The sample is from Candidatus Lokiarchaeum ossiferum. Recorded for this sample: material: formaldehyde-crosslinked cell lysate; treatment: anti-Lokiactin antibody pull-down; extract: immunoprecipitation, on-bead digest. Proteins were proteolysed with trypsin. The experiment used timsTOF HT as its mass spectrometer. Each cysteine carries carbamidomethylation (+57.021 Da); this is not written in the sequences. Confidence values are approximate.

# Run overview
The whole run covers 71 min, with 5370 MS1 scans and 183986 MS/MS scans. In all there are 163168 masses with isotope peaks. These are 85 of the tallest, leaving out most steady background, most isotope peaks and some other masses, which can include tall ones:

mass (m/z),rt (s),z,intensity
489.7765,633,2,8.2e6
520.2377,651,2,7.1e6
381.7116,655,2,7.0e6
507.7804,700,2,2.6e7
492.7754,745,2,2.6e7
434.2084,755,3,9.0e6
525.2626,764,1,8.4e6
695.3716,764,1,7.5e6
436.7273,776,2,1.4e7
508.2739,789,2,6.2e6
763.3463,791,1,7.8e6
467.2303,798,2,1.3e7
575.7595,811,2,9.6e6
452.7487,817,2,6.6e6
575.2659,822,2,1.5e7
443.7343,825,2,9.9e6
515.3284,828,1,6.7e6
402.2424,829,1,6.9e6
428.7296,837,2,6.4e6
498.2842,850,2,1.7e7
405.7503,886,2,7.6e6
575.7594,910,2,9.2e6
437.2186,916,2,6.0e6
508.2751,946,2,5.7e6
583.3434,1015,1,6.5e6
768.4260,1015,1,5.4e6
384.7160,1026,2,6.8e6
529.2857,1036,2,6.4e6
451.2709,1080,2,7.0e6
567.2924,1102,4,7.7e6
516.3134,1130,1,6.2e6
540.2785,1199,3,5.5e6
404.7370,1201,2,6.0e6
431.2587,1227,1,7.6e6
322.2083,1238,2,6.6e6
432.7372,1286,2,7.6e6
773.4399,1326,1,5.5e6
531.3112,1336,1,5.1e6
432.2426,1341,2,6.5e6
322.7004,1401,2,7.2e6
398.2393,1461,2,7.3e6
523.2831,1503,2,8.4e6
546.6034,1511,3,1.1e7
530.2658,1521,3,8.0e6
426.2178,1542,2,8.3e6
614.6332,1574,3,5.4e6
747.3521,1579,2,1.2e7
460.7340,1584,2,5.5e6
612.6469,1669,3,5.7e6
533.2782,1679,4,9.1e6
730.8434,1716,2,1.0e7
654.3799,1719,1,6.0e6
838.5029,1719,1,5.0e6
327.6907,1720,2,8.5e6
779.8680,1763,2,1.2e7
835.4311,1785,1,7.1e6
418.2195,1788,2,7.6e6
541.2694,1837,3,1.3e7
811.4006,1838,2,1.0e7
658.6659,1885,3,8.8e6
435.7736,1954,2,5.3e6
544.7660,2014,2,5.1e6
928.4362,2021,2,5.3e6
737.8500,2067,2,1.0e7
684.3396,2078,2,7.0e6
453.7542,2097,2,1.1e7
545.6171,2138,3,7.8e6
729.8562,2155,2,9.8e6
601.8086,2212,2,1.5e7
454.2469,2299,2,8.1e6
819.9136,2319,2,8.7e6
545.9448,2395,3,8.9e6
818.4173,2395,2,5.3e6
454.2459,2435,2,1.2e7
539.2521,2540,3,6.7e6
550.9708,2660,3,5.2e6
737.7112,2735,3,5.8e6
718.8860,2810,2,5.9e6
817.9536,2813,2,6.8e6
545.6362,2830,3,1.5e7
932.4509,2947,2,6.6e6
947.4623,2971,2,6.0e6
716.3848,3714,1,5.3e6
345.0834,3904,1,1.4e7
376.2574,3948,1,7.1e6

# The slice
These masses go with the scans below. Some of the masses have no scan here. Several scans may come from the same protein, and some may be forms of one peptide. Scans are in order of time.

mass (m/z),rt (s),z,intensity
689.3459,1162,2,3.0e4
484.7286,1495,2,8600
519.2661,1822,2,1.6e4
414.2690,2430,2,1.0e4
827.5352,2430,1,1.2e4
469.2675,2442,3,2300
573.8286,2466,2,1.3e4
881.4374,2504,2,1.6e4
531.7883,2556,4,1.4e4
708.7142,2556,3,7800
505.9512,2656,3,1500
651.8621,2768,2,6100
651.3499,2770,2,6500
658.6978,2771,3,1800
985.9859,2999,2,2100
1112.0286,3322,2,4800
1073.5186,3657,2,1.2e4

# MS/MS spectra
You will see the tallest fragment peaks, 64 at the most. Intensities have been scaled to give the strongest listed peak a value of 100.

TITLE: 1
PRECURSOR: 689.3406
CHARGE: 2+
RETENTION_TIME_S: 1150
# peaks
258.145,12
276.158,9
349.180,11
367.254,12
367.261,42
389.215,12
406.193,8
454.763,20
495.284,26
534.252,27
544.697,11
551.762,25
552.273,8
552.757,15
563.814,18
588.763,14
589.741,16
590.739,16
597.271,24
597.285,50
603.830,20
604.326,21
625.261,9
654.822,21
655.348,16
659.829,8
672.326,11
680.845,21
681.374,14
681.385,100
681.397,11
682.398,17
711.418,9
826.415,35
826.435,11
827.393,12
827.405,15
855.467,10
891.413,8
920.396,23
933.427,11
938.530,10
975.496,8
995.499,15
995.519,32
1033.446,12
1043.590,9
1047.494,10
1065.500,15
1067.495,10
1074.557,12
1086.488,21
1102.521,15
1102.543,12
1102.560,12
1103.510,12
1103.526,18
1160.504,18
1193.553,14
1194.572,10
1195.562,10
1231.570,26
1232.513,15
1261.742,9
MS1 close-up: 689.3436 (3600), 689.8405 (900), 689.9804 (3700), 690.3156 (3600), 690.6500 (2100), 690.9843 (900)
Assignment: AIQNNREFEEK
Chance of being right: 0.60
Alternatives: none found
From: Coenzyme A disulfide reductase (NEF87_000370, A0ABY6HKP4), if the peptide is right
Interpreted peaks:
y2	276.158
y4	552.273
y8	1065.500
y9	1193.553
y9++	597.285
b7	826.415
b9	1102.521
b9++	551.762
b10	1231.570
y2-H2O	258.145
y4-H2O	534.252
y7-H2O	933.427
y8-H2O	1047.494
y9-NH3++	588.763

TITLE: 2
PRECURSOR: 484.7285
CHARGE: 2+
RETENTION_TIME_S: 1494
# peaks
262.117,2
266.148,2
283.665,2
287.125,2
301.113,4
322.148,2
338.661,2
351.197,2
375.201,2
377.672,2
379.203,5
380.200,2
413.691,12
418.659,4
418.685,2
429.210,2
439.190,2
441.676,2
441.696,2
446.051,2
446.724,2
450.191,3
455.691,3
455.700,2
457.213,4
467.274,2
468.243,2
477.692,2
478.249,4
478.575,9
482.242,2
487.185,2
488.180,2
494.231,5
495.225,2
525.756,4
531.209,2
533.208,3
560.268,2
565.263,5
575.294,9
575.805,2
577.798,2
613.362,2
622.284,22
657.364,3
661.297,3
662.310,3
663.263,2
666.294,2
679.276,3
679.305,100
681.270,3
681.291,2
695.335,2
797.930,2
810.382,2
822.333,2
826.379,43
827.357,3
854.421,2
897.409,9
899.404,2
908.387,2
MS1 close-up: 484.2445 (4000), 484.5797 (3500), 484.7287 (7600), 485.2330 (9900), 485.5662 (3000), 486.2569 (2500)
Assignment: AAFGGADTMK
Chance of being right: 0.99
Alternatives: none found
From: Phosphoglucomutase/phosphomannomutase (NEF87_004030, A0ABY6HW59)
Interpreted peaks:
y3	379.203
y4	494.231
y5	565.263
y6	622.284
y7	679.305
y8	826.379
y8++	413.691
y9	897.409
b9	822.333
y7-H2O	661.297
b6-H2O	457.213
FGG internal	262.117
GGAD internal	301.113

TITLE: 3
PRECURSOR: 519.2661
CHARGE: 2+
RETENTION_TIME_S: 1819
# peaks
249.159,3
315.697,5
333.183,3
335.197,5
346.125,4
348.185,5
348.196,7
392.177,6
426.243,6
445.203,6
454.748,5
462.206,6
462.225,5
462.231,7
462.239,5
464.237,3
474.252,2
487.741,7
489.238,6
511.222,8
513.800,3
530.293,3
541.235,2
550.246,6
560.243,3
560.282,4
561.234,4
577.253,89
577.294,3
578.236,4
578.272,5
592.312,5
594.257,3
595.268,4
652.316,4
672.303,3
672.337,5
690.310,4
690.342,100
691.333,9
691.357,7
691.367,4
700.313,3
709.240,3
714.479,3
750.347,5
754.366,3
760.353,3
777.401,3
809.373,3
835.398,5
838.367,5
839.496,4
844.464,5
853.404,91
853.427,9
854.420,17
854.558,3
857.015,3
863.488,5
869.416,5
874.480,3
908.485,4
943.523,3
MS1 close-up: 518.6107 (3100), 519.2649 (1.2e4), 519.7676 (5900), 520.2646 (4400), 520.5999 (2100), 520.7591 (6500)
Assignment: ALYIDETGR
Chance of being right: 0.99
Alternatives: none found
From: Phosphoglucomutase/phosphomannomutase (NEF87_004030, A0ABY6HW59)
Interpreted peaks:
y3	333.183
y4	462.231
y5	577.253
y6	690.342
y7	853.404
b3	348.196
y4-NH3	445.203
y6-H2O	672.337
y7-H2O	835.398
DET internal	346.125

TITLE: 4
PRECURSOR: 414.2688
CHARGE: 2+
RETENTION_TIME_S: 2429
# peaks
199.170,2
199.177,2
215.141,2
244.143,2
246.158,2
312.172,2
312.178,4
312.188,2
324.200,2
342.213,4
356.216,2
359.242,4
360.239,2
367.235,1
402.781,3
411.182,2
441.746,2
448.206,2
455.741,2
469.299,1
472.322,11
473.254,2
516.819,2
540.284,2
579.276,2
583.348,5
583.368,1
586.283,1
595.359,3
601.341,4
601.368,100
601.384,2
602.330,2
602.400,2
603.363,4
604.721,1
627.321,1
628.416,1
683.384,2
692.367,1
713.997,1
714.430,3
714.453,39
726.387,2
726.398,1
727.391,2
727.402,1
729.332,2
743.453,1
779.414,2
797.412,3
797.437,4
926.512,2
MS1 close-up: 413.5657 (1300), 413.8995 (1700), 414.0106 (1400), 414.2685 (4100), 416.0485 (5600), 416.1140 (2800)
Assignment: IIEILAR
Chance of being right: 0.99
Alternatives: none found
From: Phosphoglucomutase/phosphomannomutase (NEF87_004030, A0ABY6HW59)
Interpreted peaks:
y2	246.158
y3	359.242
y4	472.322
y5	601.368
y6	714.453
b3	356.216
b4	469.299
y3-NH3	342.213
y5-H2O	583.348
a2	199.177

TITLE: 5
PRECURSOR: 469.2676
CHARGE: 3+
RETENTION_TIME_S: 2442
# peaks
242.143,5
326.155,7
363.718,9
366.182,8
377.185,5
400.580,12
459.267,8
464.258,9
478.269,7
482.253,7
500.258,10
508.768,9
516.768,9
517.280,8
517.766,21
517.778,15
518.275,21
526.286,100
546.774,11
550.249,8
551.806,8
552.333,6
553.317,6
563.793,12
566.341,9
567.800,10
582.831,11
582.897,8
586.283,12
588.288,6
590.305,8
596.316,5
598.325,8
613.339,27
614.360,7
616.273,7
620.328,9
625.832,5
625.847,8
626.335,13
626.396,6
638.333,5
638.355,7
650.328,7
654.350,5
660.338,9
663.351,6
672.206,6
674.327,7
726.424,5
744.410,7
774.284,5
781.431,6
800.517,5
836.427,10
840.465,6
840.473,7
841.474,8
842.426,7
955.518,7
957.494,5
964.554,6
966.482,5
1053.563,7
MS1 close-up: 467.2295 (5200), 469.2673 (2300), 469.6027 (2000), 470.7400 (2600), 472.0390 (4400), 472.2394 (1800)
Assignment: IQIPNNILTHSR
Chance of being right: 0.99
Alternatives: none found
From: Coenzyme A disulfide reductase (NEF87_000370, A0ABY6HKP4)
Interpreted peaks:
y4	500.258
y5	613.339
y6	726.424
y6++	363.718
y7	840.465
y9++	526.286
y10++	582.831
y4-H2O	482.253
y5-NH3	596.316
y9-H2O++	517.280
y9-NH3++	517.778
y11-NH3++	638.333
b6-NH3	663.351

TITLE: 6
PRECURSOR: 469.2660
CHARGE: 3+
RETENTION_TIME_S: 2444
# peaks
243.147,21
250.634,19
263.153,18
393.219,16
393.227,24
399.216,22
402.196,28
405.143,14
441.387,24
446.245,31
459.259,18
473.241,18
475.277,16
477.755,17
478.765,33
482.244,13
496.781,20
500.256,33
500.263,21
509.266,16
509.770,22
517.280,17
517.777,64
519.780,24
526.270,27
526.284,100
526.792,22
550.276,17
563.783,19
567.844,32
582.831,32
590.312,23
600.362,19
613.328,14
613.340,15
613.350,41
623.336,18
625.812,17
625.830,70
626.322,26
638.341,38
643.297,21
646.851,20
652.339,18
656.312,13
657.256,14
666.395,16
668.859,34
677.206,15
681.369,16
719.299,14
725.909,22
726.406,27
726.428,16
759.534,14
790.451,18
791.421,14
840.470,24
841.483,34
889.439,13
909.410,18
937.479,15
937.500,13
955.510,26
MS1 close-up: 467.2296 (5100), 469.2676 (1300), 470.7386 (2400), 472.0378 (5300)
Same precursor as scan 5 and at about the same time. The peaks in common include scan 5's y4, y5, y6, y7, y9++ and y10++.
Assignment: IQIPNNILTHSR
Chance of being right: 0.99
Alternatives: none found
From: Coenzyme A disulfide reductase (NEF87_000370, A0ABY6HKP4)
Interpreted peaks:
y3	399.216
y4	500.256
y4++	250.634
y5	613.340
y6	726.428
y7	840.470
y8++	477.755
y9++	526.284
y10++	582.831
y11++	646.851
y4-H2O	482.244
y8-NH3	937.479
y9-H2O++	517.280
y9-NH3++	517.777
y11-NH3++	638.341

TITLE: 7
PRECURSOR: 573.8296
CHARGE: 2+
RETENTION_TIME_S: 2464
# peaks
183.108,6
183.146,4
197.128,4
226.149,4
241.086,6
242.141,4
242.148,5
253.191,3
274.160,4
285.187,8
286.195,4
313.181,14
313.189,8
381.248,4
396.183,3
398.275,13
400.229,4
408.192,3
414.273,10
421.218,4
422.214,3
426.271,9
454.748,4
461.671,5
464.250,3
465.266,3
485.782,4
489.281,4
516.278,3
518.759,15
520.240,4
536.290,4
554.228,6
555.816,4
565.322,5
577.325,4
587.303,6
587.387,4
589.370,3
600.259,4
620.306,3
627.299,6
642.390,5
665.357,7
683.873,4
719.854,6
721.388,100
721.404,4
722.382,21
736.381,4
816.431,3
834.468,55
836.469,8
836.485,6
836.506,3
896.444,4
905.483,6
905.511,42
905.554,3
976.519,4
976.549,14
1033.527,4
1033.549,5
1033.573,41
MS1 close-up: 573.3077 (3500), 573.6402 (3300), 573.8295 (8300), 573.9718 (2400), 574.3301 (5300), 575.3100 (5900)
Assignment: IGAALGSYLGPK
Chance of being right: 0.99
Alternatives: none found
From: Phosphoglucomutase/phosphomannomutase (NEF87_004030, A0ABY6HW59)
Interpreted peaks:
y4	414.273
y5	577.325
y7	721.388
y8	834.468
y9	905.511
y10	976.549
y11	1033.573
b3	242.148
b4	313.189
b5	426.271
a5	398.275
p-NH3++	565.322

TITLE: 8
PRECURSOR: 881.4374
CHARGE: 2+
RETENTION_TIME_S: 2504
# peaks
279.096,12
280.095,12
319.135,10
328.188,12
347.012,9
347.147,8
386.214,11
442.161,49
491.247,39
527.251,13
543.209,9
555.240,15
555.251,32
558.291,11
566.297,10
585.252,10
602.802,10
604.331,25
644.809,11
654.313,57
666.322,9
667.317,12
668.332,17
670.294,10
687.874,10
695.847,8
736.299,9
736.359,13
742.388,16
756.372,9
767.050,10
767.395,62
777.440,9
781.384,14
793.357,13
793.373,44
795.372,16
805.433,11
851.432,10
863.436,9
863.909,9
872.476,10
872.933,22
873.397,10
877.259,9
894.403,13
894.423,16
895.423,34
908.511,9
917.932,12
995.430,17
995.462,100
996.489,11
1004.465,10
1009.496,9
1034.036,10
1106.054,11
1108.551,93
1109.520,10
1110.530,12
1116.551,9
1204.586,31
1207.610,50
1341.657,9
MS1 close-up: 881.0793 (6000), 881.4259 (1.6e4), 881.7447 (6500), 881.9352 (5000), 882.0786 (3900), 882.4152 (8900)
Assignment: YDYLVITTGGQSSTEK
Chance of being right: 0.99
Alternatives: none found
From: Coenzyme A disulfide reductase (NEF87_000370, A0ABY6HKP4)
Interpreted peaks:
y7	736.359
y8	793.373
y9	894.423
y10	995.462
y11	1108.551
y12	1207.610
y14++	742.388
b2	279.096
b3	442.161
b4	555.240
b5	654.313
b6	767.395
a4	527.251
p-NH3++	872.933
DYLV internal	491.247

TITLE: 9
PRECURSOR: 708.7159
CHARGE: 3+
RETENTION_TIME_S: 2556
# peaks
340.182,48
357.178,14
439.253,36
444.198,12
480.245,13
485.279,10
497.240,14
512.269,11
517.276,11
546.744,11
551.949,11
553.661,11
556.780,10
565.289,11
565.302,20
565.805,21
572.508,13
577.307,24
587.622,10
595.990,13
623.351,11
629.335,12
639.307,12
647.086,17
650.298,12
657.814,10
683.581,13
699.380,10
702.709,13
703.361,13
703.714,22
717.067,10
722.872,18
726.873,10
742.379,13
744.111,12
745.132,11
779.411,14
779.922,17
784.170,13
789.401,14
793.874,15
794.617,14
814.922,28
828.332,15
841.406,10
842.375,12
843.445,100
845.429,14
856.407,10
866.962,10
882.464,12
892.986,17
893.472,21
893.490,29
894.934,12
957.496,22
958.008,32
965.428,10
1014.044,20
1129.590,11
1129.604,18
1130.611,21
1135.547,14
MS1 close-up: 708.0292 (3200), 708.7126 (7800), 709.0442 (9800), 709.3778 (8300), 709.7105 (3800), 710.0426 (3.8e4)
Assignment: PLEVGAISDIPHTQDIYKK
Chance of being right: 0.99
Alternatives: none found
From: Phosphoglucomutase/phosphomannomutase (NEF87_004030, A0ABY6HW59)
Interpreted peaks:
y9	1129.604
y9++	565.302
y12++	722.872
y13++	779.411
y14++	814.922
y15++	843.445
y16++	892.986
y17++	957.496
y18++	1014.044
b3	340.182
b4	439.253
b9	882.464
y9-NH3++	556.780
p-H2O+++	702.709
QDI internal	357.178
y9++ 13C	565.805
y16++ 13C	893.490
y9 13C	1130.611

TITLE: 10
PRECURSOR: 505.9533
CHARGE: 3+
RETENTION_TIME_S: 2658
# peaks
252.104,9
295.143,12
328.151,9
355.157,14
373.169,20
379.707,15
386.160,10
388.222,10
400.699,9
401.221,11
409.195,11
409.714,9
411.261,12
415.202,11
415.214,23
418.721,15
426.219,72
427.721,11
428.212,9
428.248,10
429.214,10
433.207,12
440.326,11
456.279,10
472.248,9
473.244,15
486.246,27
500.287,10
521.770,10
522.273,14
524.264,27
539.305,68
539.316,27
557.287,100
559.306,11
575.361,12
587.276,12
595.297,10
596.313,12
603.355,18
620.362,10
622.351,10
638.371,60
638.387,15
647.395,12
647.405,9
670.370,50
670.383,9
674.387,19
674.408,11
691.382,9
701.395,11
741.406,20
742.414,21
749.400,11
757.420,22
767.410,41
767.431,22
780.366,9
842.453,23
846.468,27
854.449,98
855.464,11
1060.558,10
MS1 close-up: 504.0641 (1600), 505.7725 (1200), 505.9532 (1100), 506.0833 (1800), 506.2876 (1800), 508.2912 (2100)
Assignment: KIDVFATAIAAHMK
Chance of being right: 0.99
Alternatives: none found
From: Coenzyme A disulfide reductase (NEF87_000370, A0ABY6HKP4)
Interpreted peaks:
y3	415.214
y4	486.246
y5	557.287
y6	670.370
y7	741.406
y8	842.453
y10	1060.558
b4	456.279
b5	603.355
b6	674.387
b7++	388.222
b8	846.468
y10-H2O++	521.770
y10-NH3++	522.273
b7-H2O	757.420
b7-NH3++	379.707
DVFA internal	433.207

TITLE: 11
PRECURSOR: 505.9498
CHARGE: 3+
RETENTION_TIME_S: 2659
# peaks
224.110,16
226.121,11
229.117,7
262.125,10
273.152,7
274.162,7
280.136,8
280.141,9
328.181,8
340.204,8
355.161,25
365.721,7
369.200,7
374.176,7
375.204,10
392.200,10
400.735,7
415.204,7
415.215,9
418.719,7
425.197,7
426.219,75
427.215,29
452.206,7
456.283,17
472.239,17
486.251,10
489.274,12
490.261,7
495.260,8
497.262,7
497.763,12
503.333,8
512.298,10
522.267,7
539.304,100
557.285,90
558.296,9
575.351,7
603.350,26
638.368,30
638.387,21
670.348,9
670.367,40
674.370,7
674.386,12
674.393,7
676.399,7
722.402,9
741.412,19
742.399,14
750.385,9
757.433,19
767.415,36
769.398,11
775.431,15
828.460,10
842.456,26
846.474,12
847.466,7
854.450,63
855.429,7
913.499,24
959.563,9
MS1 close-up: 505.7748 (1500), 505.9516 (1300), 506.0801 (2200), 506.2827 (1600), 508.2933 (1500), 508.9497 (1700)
The same precursor as scan 10 and at about the same time. Recurring here: scan 10's b6, b8, y3, y4, y5, y6, y7 and y8.
Assignment: KIDVFATAIAAHMK
Chance of being right: 0.99
Alternatives: none found
From: Coenzyme A disulfide reductase (NEF87_000370, A0ABY6HKP4)
Interpreted peaks:
y3	415.215
y4	486.251
y5	557.285
y6	670.367
y7	741.412
y8	842.456
y9	913.499
b4	456.283
b5	603.350
b6	674.386
b7	775.431
b8	846.474
b9	959.563
y10-NH3++	522.267
b7-H2O	757.433
b8-H2O	828.460
AAH internal	280.141

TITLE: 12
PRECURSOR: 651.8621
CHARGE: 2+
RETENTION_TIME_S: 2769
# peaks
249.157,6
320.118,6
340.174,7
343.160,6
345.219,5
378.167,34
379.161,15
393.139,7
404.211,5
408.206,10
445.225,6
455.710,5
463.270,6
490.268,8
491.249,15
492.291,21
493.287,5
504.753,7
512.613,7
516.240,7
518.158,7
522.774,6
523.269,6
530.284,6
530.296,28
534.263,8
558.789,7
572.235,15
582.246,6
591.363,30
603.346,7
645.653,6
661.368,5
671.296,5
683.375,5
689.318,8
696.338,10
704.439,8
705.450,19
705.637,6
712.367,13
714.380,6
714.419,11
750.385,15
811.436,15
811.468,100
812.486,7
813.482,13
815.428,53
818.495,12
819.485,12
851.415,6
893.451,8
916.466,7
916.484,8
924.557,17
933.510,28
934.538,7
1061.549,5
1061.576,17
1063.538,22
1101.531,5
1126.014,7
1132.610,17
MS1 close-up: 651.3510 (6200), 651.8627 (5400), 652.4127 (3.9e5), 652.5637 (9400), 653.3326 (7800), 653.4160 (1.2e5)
Assignment: DVYLPLAPTANK picked at isotope +1
Chance of being right: 0.80
Alternatives: none found
From: Coenzyme A disulfide reductase (NEF87_000370, A0ABY6HKP4), if the peptide is right
Interpreted peaks:
y5	530.296
y7	714.419
y8	811.468
y9	924.557
b3	378.167
b4	491.249
b6-H2O	683.375

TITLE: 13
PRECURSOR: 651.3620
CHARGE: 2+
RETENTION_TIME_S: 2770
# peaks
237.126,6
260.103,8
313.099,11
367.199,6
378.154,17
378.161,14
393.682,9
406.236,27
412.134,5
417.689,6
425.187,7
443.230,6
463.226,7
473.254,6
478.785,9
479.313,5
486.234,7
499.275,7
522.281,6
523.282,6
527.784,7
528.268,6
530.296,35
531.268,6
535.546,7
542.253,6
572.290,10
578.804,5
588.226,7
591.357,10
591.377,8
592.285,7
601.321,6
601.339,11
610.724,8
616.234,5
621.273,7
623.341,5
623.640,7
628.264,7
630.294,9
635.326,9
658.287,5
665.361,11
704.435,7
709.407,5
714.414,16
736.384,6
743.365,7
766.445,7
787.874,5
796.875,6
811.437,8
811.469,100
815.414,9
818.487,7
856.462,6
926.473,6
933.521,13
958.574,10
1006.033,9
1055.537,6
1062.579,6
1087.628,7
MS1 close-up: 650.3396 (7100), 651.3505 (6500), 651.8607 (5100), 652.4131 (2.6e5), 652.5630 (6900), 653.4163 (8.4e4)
Assignment: DVYLPLAPTANK
Chance of being right: 0.99
Alternatives: none found
From: Coenzyme A disulfide reductase (NEF87_000370, A0ABY6HKP4)
Interpreted peaks:
y5	530.296
y6	601.339
y7	714.414
y8	811.469
y8++	406.236
y10	1087.628
b3	378.161

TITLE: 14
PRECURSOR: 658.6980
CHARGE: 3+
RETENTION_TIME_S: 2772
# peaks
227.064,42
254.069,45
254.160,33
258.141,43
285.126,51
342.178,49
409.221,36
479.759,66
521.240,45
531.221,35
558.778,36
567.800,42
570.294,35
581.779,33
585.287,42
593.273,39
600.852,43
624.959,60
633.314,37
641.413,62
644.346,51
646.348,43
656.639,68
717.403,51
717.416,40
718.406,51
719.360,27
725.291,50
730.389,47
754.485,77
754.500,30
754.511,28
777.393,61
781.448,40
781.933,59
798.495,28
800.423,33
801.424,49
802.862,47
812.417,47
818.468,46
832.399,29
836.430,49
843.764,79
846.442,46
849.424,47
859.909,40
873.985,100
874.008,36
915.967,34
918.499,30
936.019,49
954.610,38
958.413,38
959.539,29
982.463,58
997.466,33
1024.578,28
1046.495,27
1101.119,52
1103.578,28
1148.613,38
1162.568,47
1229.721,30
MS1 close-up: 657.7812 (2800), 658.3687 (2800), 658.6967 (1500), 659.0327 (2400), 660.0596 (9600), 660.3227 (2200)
Assignment: NINAQGFSTSTVLGIARPK
Chance of being right: 0.99
Alternatives: none found
From: 2-isopropylmalate synthase (NEF87_001885, A0ABY6HQ06)
Interpreted peaks:
y6	641.413
y7	754.500
y9	954.610
y12	1229.721
y14++	717.403
y15++	781.448
y17++	873.985
b3	342.178
b8	832.399

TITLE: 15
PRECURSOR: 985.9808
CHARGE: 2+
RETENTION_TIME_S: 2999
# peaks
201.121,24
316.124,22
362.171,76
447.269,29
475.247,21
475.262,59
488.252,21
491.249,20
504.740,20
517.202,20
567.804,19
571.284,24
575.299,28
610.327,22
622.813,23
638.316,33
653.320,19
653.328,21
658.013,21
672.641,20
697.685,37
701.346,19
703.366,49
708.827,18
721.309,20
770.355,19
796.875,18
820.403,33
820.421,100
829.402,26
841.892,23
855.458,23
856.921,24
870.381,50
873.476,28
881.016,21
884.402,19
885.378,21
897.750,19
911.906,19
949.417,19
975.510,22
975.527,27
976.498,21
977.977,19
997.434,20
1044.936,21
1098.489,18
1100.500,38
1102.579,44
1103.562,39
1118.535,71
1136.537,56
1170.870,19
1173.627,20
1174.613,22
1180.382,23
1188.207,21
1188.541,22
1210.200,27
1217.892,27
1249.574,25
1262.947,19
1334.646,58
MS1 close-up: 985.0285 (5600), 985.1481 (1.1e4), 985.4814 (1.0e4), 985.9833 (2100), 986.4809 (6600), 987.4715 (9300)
Assignment: VFDLYCAQTGIQEDIAK
Chance of being right: 0.99
Alternatives: none found
From: Coenzyme A disulfide reductase (NEF87_000370, A0ABY6HKP4)
Interpreted peaks:
y5	575.299
y6	703.366
y8	873.476
y10	1102.579
y11	1173.627
b3	362.171
b4	475.262
b5	638.316
b8	997.434
b9	1098.489
y2-NH3	201.121
y8-H2O	855.458
y14-NH3++	796.875
a5	610.327

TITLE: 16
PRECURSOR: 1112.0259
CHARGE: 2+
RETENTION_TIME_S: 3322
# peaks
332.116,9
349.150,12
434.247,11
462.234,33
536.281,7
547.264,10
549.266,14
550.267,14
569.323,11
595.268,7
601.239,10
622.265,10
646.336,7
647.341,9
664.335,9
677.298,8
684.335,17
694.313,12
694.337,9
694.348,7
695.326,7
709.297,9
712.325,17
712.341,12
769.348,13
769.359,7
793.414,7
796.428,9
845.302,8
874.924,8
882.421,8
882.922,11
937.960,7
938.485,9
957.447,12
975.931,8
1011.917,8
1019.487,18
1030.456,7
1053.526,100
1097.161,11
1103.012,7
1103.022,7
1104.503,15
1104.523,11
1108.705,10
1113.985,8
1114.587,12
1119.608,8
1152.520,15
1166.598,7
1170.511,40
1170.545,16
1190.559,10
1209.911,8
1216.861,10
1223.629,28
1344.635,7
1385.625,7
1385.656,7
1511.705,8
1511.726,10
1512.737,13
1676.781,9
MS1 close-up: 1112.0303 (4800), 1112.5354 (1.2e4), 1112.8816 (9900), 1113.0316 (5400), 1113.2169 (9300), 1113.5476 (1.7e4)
Assignment: GQYISYGACGIPYFVADDVK
Chance of being right: 0.99
Alternatives: none found
From: Coenzyme A disulfide reductase (NEF87_000370, A0ABY6HKP4)
Interpreted peaks:
y5	547.264
y6	646.336
y7	793.414
y9	1053.526
y10	1166.598
y11	1223.629
y14	1511.726
y17++	937.960
y18++	1019.487
b3	349.150
b4	462.234
b5	549.266
b6	712.325
b7	769.348
b11	1170.511
b15	1676.781
b6-H2O	694.313
b11-H2O	1152.520
a6	684.335
p-H2O++	1103.022
y14 13C	1512.737

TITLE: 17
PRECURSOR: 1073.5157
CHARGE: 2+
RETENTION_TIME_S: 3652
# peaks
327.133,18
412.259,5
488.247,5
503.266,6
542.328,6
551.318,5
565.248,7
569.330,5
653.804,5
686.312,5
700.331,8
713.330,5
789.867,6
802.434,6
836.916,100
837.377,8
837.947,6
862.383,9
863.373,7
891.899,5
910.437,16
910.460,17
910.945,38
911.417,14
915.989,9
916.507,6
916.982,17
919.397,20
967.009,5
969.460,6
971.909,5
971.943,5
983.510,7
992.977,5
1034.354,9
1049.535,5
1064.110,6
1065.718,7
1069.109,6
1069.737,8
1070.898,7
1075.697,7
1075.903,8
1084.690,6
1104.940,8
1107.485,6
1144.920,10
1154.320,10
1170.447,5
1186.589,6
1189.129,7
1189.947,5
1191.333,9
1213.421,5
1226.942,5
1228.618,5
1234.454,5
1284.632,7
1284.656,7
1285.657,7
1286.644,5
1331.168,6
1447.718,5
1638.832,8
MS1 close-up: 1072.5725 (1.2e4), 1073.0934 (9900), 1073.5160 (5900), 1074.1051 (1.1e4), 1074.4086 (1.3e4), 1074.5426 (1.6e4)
Assignment: YYFPQYGPFSDATFTTLK
Chance of being right: 0.90
Alternatives: none found
From: Phosphoglucomutase/phosphomannomutase (NEF87_004030, A0ABY6HW59)
Interpreted peaks:
y9	983.510
y12	1284.656
y13	1447.718
y15++	836.916
y16++	910.460
b2	327.133
b6	862.383
b7	919.397
y12 13C	1285.657

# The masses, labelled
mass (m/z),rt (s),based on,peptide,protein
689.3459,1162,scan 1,AIQNNREFEEK (uncertain),"Coenzyme A disulfide reductase (A0ABY6HKP4), if the peptide is right"
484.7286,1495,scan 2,AAFGGADTMK,Phosphoglucomutase/phosphomannomutase (A0ABY6HW59)
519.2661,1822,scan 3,ALYIDETGR,Phosphoglucomutase/phosphomannomutase (A0ABY6HW59)
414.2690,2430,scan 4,IIEILAR,Phosphoglucomutase/phosphomannomutase (A0ABY6HW59)
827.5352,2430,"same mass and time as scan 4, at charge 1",IIEILAR,Phosphoglucomutase/phosphomannomutase (A0ABY6HW59)
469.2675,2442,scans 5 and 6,IQIPNNILTHSR,Coenzyme A disulfide reductase (A0ABY6HKP4)
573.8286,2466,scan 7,IGAALGSYLGPK,Phosphoglucomutase/phosphomannomutase (A0ABY6HW59)
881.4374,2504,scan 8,YDYLVITTGGQSSTEK,Coenzyme A disulfide reductase (A0ABY6HKP4)
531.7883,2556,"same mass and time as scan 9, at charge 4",PLEVGAISDIPHTQDIYKK,Phosphoglucomutase/phosphomannomutase (A0ABY6HW59)
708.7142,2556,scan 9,PLEVGAISDIPHTQDIYKK,Phosphoglucomutase/phosphomannomutase (A0ABY6HW59)
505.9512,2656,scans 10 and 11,KIDVFATAIAAHMK,Coenzyme A disulfide reductase (A0ABY6HKP4)
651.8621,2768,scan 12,DVYLPLAPTANK picked at isotope +1 (uncertain),"Coenzyme A disulfide reductase (A0ABY6HKP4), if the peptide is right"
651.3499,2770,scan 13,DVYLPLAPTANK,Coenzyme A disulfide reductase (A0ABY6HKP4)
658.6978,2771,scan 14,NINAQGFSTSTVLGIARPK,2-isopropylmalate synthase (A0ABY6HQ06)
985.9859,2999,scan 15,VFDLYCAQTGIQEDIAK,Coenzyme A disulfide reductase (A0ABY6HKP4)
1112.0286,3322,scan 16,GQYISYGACGIPYFVADDVK,Coenzyme A disulfide reductase (A0ABY6HKP4)
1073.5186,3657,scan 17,YYFPQYGPFSDATFTTLK,Phosphoglucomutase/phosphomannomutase (A0ABY6HW59)

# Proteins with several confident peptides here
- Scans 2, 3, 4, 7, 9 and 17: 6 peptides of Phosphoglucomutase/phosphomannomutase (NEF87_004030, A0ABY6HW59). These scans cover residues 32-43, 144-162, 251-259 and 326-360 of its 465 residues.
- Scans 5, 6, 8, 10, 11, 13, 15 and 16: 6 peptides of Coenzyme A disulfide reductase (NEF87_000370, A0ABY6HKP4). These scans cover residues 34-53, 105-132, 297-308, 336-352 and 406-419 of its 453 residues. Scans 1 and 12 may belong here too.